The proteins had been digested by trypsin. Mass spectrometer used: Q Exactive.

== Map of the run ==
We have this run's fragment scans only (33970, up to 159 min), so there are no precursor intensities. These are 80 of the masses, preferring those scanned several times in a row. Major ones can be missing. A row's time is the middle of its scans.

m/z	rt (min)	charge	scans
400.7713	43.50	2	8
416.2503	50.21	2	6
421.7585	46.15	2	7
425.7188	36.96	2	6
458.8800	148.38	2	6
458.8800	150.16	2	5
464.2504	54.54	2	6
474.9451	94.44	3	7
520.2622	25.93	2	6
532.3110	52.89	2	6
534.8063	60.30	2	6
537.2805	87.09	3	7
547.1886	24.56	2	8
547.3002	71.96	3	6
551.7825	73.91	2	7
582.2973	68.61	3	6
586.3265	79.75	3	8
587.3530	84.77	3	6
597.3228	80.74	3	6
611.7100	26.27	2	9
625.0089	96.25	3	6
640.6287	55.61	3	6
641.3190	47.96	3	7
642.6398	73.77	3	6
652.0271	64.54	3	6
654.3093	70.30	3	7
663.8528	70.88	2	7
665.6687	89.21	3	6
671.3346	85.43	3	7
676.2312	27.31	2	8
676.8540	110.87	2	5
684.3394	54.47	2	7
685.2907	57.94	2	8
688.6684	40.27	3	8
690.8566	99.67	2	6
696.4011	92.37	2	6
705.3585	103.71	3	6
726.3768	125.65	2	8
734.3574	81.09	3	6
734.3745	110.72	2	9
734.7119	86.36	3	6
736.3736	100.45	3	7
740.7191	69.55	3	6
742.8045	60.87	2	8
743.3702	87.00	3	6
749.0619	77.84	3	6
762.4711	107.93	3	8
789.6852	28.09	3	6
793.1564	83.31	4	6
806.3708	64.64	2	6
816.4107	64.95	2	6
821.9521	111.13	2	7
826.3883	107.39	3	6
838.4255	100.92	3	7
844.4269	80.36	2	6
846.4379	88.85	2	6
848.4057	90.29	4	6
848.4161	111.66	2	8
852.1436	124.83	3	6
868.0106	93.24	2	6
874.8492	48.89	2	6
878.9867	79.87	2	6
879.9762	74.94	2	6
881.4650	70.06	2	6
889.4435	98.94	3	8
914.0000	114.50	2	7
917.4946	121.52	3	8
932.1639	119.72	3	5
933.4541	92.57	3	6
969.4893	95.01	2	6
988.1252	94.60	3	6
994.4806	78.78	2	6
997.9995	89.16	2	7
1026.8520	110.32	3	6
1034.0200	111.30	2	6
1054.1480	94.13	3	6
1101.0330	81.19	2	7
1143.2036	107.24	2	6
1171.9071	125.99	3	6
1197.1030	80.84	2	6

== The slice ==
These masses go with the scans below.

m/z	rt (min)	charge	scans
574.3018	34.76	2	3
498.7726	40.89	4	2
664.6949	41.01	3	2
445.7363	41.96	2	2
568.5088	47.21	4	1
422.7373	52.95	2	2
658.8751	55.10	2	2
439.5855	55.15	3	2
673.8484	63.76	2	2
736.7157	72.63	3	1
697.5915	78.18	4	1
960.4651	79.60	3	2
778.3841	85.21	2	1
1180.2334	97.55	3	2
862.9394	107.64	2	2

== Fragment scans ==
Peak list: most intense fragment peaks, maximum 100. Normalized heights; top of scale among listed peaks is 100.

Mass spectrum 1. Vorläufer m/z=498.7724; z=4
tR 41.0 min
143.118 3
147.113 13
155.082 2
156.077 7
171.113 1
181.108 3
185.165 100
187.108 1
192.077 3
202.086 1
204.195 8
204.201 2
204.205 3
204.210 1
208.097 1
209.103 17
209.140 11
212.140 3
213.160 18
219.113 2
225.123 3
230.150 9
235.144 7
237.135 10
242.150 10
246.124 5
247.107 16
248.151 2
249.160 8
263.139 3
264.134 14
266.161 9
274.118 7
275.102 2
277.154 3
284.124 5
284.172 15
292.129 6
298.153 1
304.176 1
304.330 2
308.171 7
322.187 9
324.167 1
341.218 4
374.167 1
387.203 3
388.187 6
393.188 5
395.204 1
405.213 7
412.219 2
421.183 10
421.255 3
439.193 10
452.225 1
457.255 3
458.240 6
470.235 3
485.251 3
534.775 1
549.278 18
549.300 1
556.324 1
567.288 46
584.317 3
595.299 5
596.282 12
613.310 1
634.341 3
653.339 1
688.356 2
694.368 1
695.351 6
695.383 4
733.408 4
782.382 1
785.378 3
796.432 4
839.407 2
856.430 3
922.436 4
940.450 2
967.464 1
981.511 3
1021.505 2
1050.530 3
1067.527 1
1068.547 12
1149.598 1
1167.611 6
Possible sequences:
1) VIQYLAHVSGQTKPGEHK (99%)
Annotated peaks: y1 147.113; y2 284.172; y4 470.235; y5 567.288; y6 695.383; y7 796.432; y9 981.511; y10 1068.547; y10++ 534.775; y11 1167.611; y13++ 688.356; b2 213.160; b3 341.218; y2-H2O 266.161; y3-H2O 395.204; y4-H2O 452.225; y5-H2O 549.278; y10-H2O 1050.530; y11-H2O 1149.598; a2 185.165; internal PG 155.082; internal AH-CO 181.108; internal VS 187.108; internal AH 209.103; internal HV-CO 209.140; internal TK-H2O 212.140; internal TK 230.150; internal HV 237.135; internal IQ 242.150; internal YL-CO 249.160; internal QY-CO 264.134; internal YL 277.154; internal PGE 284.124; internal QY 292.129; internal AHV 308.171; internal LAH 322.187; internal HVS 324.167; internal SGQT 374.167; internal IQY 405.213; internal KPGE 412.219; internal PGEH 421.183; internal LAHV 421.255; internal YLAH 485.251

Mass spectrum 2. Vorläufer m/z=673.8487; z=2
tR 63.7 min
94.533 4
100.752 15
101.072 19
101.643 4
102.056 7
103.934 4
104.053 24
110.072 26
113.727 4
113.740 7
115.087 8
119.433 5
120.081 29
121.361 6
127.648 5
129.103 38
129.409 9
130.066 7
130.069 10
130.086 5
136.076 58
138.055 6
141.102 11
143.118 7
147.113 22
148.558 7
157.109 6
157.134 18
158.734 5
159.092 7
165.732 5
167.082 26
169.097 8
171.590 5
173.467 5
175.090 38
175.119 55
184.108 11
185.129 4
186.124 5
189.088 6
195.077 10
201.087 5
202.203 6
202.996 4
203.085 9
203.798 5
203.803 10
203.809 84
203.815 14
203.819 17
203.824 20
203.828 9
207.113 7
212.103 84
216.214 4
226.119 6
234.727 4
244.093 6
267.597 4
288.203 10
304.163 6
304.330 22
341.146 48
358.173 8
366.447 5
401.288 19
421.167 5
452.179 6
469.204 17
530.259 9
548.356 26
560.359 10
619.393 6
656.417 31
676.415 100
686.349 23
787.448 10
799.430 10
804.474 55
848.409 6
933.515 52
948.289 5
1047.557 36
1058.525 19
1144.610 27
Possible sequences:
1) MAPNEQGAFLIR (99%)
Annotated peaks: y1 175.119; y2 288.203; y3 401.288; y4 548.356; y5 619.393; y6 676.415; y7 804.474; y8 933.515; y9 1047.557; y10 1144.610; b2 203.085; y1-H2O 157.109; y7-NH3 787.448; a2 175.090; internal PNE 341.146; internal PNEQ 469.204; immonium Q 101.072; immonium E 102.056; immonium M 104.053; immonium F 120.081

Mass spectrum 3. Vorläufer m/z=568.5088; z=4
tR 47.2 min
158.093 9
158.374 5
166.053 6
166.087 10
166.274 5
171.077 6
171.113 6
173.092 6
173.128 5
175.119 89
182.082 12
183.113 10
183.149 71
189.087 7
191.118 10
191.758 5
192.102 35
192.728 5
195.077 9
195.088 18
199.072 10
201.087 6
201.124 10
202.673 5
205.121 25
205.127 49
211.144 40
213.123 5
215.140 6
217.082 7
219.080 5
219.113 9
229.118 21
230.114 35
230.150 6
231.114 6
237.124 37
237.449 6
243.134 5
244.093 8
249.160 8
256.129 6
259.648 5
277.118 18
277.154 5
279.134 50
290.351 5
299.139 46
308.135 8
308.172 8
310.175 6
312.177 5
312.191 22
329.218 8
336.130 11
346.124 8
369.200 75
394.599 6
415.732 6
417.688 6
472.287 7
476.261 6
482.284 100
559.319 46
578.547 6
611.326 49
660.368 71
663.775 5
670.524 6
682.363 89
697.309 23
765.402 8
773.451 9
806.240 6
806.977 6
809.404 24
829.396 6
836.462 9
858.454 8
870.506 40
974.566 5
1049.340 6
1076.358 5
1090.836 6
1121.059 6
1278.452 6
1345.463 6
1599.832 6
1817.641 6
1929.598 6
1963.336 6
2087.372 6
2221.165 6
Possible sequences:
1) ESHTFAHTSSEEVM(ox)AELGHR (90%)
Annotated peaks: y1 175.119; y2 312.177; y3 369.200; y4 482.284; y5 611.326; y6 682.363; y7 829.396; b2 217.082; y1-NH3 158.093; y7-CH4SO 765.402; b2-H2O 199.072; b3-H2O 336.130; a2 189.087; internal LGH 308.172; internal SEE 346.124

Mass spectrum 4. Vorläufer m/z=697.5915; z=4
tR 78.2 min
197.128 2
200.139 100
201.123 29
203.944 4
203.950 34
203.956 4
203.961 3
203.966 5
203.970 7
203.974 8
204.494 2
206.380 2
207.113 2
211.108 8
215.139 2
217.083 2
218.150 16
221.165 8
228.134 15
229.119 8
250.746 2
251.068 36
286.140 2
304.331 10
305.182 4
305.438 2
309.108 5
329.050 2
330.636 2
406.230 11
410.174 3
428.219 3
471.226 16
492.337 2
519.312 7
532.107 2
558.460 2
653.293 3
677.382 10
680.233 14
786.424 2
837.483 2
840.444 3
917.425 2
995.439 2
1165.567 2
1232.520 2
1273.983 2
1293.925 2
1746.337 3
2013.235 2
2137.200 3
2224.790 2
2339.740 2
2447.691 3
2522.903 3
Possible sequences:
1) NLDDTIDDGRLREEFSAYGTITSAK (90%)
Annotated peaks: y2 218.150; y3 305.182; y4 406.230; y5 519.312; y7 677.382; y8 840.444; b2 228.134; y2-NH3 201.123; b2-NH3 211.108; a2 200.139; internal TI-H2O 197.128; internal TI 215.139; internal DT 217.083; internal LD 229.119

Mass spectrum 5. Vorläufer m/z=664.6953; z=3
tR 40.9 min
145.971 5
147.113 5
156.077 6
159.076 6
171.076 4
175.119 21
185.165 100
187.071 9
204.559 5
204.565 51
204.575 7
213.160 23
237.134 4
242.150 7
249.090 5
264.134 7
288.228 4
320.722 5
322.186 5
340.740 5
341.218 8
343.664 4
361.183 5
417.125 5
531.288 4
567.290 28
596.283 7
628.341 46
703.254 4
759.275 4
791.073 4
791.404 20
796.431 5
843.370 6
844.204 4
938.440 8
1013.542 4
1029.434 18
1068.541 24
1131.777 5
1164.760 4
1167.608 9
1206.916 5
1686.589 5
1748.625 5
The same neutral mass as scan 1, at another charge and at about the same time. The peaks in common include scan 1's b2, b3, y1, y5, y7, y10 and y11.
Possible sequences:
1) VIQYLAHVSGQTKPGEHK (90%)
Annotated peaks: y1 147.113; y5 567.290; y7 796.431; y10 1068.541; y11 1167.608; b2 213.160; b3 341.218; a2 185.165; internal LAH 322.186

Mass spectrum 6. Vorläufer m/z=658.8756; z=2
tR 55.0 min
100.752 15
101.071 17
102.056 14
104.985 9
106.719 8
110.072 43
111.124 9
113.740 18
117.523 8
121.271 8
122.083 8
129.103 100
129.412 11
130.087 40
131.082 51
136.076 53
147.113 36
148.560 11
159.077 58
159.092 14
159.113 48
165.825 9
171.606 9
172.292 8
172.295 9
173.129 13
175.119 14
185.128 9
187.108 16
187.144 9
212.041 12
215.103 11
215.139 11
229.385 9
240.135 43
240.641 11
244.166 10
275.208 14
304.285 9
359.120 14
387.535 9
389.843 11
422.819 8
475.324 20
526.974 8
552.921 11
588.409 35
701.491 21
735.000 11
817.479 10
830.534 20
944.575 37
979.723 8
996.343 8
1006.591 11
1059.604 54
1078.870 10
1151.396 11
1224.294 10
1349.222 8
Possible sequences:
1) ASVDNEILSLKK (99%)
Annotated peaks: y1 147.113; y2 275.208; y4 475.324; y5 588.409; y6 701.491; y7 830.534; y8 944.575; y9 1059.604; b2 159.077; y1-H2O 129.103; y1-NH3 130.087; b3-H2O 240.135; a2 131.082; internal DNE 359.120; immonium E 102.056

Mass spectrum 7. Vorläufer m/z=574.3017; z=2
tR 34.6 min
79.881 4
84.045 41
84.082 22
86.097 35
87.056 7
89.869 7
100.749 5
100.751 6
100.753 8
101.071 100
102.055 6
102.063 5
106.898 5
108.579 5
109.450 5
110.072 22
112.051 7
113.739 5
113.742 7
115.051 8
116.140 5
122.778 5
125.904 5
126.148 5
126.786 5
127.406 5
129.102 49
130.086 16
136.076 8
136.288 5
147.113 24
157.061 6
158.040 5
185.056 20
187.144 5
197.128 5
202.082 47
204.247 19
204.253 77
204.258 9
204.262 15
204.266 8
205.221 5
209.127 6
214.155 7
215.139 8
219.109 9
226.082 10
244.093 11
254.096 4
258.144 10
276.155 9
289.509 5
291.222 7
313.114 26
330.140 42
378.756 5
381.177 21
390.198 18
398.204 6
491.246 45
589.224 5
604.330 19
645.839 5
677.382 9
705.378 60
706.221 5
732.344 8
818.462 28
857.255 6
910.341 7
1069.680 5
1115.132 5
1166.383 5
Possible sequences:
1) SNQITITNEK (99%)
Annotated peaks: y1 147.113; y2 276.155; y3 390.198; y4 491.246; y5 604.330; y6 705.378; y7 818.462; b2 202.082; b3 330.140; y1-H2O 129.102; y1-NH3 130.086; y2-H2O 258.144; b2-NH3 185.056; b3-NH3 313.114; immonium E-H2O 84.045; immonium K-NH3 84.082; immonium L/I 86.097; immonium N 87.056; immonium Q 101.071; immonium E 102.055

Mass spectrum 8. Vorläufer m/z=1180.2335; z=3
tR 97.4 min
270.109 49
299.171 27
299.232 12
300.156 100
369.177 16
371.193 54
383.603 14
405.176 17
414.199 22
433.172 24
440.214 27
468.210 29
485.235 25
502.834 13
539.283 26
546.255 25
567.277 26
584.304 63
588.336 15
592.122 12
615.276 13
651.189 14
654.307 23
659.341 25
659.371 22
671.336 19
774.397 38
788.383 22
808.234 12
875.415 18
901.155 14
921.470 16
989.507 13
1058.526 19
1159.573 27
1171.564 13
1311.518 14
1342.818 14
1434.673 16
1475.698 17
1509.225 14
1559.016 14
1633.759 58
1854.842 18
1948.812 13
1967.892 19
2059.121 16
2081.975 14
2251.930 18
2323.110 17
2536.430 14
Possible sequences:
1) ADLANVSPGDYILEINGYSAANMTHFDAQDVVK (90%)
Annotated peaks: y5 588.336; y6 659.371; y7 774.397; y8 921.470; y9 1058.526; y10 1159.573; y13 1475.698; y15 1633.759; y18 1967.892; y21 2323.110; y26++ 1434.673; b3 300.156; b4 371.193; b5 485.235; b6 584.304; b7 671.336; b5-NH3 468.210; b6-NH3 567.277; b7-NH3 654.307; internal PGD 270.109; internal LAN 299.171; internal DLAN 414.199; internal PGDY 433.172; internal PGDYI 546.255; internal PGDYIL 659.341

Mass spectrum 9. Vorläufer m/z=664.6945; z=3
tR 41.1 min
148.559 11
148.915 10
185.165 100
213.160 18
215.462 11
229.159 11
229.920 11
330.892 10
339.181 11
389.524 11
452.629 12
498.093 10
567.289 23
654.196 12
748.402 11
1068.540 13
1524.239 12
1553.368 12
The same neutral mass as scan 1, in a different charge state and at about the same time. The peaks in common include scan 1's b2, y5 and y10.
Possible sequences:
1) VIQYLAHVSGQTKPGEHK (60%)
2) anything else (40%)
Annotated peaks: y5 567.289; y10 1068.540; b2 213.160; a2 185.165

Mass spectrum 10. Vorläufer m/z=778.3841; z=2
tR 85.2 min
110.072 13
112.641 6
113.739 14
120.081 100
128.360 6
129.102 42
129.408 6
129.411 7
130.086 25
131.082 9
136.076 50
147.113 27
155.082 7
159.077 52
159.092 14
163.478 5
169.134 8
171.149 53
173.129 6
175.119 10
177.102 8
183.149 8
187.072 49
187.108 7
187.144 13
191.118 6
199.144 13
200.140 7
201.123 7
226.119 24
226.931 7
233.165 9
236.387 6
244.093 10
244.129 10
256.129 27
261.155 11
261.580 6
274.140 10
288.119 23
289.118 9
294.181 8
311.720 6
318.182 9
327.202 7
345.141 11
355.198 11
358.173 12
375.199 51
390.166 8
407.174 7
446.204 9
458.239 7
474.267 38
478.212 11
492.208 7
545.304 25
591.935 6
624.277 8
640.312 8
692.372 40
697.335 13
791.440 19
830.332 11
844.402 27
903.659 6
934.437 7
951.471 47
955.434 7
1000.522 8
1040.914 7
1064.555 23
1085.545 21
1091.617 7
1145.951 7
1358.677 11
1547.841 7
Possible sequences:
1) TGEGFLC(cam)VFAVNNK (99%)
Annotated peaks: y1 147.113; y2 261.155; y3 375.199; y4 474.267; y5 545.304; y6 692.372; y7 791.440; y8 951.471; y9 1064.555; b2 159.077; b3 288.119; b4 345.141; b5 492.208; y1-H2O 129.102; y1-NH3 130.086; y2-NH3 244.129; y3-NH3 358.173; y8-NH3 934.437; a2 131.082; internal GE 187.072; internal GEG 244.093; internal GFL 318.182; internal C(cam)VF 407.174; internal GFLC(cam) 478.212; immonium F 120.081
Likely interfering peptide: VVSSVLQFGNMTFK (2+), giving b2 199.144; y2 294.181; y5 640.312; y6 697.335; y7 844.402; y9 1085.545; y12 1358.677

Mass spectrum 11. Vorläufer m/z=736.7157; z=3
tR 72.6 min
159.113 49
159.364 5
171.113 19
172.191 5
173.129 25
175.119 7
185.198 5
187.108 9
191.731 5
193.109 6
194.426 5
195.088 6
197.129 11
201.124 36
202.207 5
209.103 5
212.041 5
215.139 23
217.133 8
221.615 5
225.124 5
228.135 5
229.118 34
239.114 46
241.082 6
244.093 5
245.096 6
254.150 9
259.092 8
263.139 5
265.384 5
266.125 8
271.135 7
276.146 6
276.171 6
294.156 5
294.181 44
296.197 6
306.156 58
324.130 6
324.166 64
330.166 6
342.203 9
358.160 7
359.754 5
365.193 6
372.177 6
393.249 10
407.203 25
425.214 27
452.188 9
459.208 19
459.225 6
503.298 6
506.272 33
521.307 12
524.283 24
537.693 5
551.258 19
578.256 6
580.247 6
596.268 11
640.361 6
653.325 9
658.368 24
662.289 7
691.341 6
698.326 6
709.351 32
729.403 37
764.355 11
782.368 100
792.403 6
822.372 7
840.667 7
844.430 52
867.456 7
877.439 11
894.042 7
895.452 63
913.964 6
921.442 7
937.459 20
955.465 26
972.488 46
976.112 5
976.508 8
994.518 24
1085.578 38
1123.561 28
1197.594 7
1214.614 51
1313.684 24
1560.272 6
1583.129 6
Possible sequences:
1) SVHTVEEIVELQDAHQVFK (99%)
Annotated peaks: y2 294.181; y3 393.249; y3++ 197.129; y4 521.307; y5 658.368; y6 729.403; y7 844.430; y8 972.488; y9 1085.578; y10 1214.614; y11 1313.684; b2 187.108; b3 324.166; b4 425.214; b5 524.283; b6 653.325; b7 782.368; b8 895.452; b9 994.518; b10 1123.561; y2-H2O 276.171; y4-H2O 503.298; y8-NH3 955.465; y10-NH3 1197.594; b3-H2O 306.156; b4-H2O 407.203; b5-H2O 506.272; b7-H2O 764.355; b8-H2O 877.439; b9-H2O 976.508; a2 159.113; a8 867.456; internal TV-CO 173.129; internal TV 201.124; internal AH 209.103; internal QV 228.135; internal VE 229.118; internal HT 239.114; internal EE-H2O 241.082; internal QD 244.093; internal EE 259.092; internal HQ 266.125; internal DAH 324.130; internal TVE 330.166; internal EIV 342.203; internal VEE 358.160; internal HQV 365.193; internal EEI 372.177; internal QDAH 452.188; internal TVEE 459.208

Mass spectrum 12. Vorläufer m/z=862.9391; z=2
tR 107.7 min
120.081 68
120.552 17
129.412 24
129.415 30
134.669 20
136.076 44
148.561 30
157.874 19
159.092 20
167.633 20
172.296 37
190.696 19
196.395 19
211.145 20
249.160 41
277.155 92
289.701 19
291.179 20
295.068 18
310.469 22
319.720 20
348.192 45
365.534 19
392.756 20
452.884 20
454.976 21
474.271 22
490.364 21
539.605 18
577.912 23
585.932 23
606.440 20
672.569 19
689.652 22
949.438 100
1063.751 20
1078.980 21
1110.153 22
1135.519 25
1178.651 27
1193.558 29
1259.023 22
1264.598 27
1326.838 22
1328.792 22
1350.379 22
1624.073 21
Possible sequences:
1) YLAIAMLPC(cam)SMLWR (90%)
Annotated peaks: y7 949.438; y9 1193.558; y10 1264.598; b2 277.155; b3 348.192; a2 249.160; immonium Y 136.076; immonium W 159.092

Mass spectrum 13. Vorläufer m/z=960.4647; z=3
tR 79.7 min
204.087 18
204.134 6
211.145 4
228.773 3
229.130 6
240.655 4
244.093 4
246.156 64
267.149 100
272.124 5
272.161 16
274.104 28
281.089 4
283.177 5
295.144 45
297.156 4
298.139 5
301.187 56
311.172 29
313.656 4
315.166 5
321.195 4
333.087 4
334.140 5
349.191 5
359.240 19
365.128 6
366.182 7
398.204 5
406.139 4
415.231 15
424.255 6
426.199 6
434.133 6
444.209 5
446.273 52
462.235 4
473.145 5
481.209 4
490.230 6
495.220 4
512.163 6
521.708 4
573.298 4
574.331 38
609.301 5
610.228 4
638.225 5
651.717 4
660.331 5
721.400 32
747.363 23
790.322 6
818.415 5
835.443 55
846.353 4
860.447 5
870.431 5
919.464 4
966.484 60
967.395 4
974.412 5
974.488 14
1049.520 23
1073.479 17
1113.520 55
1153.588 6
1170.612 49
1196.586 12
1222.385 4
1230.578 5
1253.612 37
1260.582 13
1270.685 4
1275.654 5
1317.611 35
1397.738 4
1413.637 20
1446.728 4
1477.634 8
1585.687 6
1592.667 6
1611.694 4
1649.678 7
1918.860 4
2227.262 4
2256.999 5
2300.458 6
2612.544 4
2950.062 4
Possible sequences:
1) FFADGVSQGSYHWQVPVNISSSANPGK (99%)
Annotated peaks: y2 204.134; y3 301.187; y4 415.231; y6 573.298; y7 660.331; y8 747.363; y9 860.447; y10 974.488; y12 1170.612; y14 1397.738; b2 295.144; b3 366.182; b4 481.209; y3-H2O 283.177; y4-NH3 398.204; y12-NH3 1153.588; a2 267.149; internal ADG 244.093; internal DGV 272.124; internal VSQ-H2O 297.156; internal PVN 311.172; internal VSQ 315.166; internal FAD 334.140; internal QVPV 424.255

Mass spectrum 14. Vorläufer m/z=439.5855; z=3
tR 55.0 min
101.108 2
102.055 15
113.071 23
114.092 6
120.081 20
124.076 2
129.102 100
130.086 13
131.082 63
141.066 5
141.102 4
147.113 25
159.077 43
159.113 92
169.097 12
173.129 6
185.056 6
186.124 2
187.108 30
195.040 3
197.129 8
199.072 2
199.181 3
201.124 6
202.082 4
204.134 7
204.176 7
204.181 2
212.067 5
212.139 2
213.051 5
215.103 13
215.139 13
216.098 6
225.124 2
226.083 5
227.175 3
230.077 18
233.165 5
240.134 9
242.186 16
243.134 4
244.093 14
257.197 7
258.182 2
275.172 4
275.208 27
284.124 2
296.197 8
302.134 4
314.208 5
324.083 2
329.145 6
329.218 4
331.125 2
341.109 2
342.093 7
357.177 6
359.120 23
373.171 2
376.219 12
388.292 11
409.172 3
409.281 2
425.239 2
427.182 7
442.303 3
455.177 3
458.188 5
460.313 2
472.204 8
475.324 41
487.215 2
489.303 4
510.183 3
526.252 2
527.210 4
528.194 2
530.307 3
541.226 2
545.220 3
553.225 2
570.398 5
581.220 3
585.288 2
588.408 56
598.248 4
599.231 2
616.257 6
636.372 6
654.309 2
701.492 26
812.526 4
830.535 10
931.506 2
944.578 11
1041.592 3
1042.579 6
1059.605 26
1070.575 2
The same neutral mass as scan 6, at another charge and at about the same time. Recurring here: scan 6's y1, y2, y4, y5, y6, y7, y8 and y9.
Possible sequences:
1) ASVDNEILSLKK (99%)
Annotated peaks: y1 147.113; y2 275.208; y3 388.292; y4 475.324; y5 588.408; y6 701.492; y7 830.535; y8 944.578; y9 1059.605; y9++ 530.307; b2 159.077; b4 373.171; b5 487.215; b6 616.257; y1-H2O 129.102; y1-NH3 130.086; y2-H2O 257.197; y2-NH3 258.182; y5-H2O 570.398; y7-H2O 812.526; y9-H2O 1041.592; y9-NH3 1042.579; b2-H2O 141.066; b3-H2O 240.134; b6-H2O 598.248; b6-NH3 599.231; a2 131.082; internal SVD-H2O 284.124; internal ILS-H2O 296.197; internal SVD 302.134; internal ILS 314.208; internal VDN 329.145; internal SLK 329.218; internal DNE-H2O 341.109; internal NEI 357.177; internal DNE 359.120; internal LSLK 442.303; internal VDNE 458.188; internal DNEI 472.204; immonium K 101.108; immonium E 102.055

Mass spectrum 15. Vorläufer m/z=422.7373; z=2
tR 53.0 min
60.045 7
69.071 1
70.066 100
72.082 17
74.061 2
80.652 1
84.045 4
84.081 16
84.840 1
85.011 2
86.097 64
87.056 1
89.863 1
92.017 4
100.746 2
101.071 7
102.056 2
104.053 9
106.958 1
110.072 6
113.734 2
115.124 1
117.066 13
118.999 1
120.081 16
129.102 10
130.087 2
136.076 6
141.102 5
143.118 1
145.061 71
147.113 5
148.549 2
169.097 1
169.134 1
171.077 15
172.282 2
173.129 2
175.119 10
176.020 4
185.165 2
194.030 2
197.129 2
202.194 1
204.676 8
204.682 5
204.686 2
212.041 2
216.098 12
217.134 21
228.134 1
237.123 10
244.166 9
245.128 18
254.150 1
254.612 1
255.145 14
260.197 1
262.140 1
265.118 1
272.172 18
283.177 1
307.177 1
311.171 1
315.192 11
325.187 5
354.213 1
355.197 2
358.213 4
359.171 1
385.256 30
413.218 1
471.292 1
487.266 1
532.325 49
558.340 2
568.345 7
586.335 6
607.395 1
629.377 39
Possible sequences:
1) NTPFIPR (75%)
2) anything else (25%)
Annotated peaks: y1 175.119; y2 272.172; y3 385.256; y4 532.325; y5 629.377; y5++ 315.192; b2 216.098; y2-NH3 255.145; a1 87.056; internal PF-CO 217.134; internal PF 245.128; internal PFI 358.213; immonium P 70.066; immonium T 74.061; immonium L/I 86.097; immonium F 120.081

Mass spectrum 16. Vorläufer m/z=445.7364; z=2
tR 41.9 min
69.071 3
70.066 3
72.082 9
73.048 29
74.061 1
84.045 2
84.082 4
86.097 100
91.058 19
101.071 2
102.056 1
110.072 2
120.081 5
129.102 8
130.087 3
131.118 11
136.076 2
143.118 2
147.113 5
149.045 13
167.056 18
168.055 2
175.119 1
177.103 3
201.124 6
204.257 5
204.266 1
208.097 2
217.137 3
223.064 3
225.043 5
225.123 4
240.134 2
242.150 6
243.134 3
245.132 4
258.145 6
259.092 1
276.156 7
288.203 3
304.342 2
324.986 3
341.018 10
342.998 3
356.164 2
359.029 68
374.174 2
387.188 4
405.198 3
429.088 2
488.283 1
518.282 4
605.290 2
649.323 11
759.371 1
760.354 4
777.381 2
Possible sequences:
1) IQMLEEK (99%)
Annotated peaks: y1 147.113; y2 276.156; y3 405.198; y4 518.282; y5 649.323; y6 777.381; b2 242.150; y1-H2O 129.102; y1-NH3 130.087; y2-H2O 258.145; y3-H2O 387.188; y6-H2O 759.371; y6-NH3 760.354; b2-NH3 225.123; b3-NH3 356.164; internal MLE 374.174; immonium E-H2O 84.045; immonium K-NH3 84.082; immonium L/I 86.097; immonium Q 101.071; immonium E 102.056

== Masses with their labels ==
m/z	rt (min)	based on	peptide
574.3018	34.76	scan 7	SNQITITNEK
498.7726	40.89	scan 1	VIQYLAHVSGQTKPGEHK
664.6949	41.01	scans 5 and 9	VIQYLAHVSGQTKPGEHK
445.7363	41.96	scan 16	IQMLEEK
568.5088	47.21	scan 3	ESHTFAHTSSEEVM(ox)AELGHR
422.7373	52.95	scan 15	NTPFIPR (uncertain)
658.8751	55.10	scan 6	ASVDNEILSLKK
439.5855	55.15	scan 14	ASVDNEILSLKK
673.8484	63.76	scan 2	MAPNEQGAFLIR
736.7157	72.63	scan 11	SVHTVEEIVELQDAHQVFK
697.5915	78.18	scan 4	NLDDTIDDGRLREEFSAYGTITSAK
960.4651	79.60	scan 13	FFADGVSQGSYHWQVPVNISSSANPGK
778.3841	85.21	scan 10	TGEGFLC(cam)VFAVNNK
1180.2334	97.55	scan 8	ADLANVSPGDYILEINGYSAANMTHFDAQDVVK
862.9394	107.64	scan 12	YLAIAMLPC(cam)SMLWR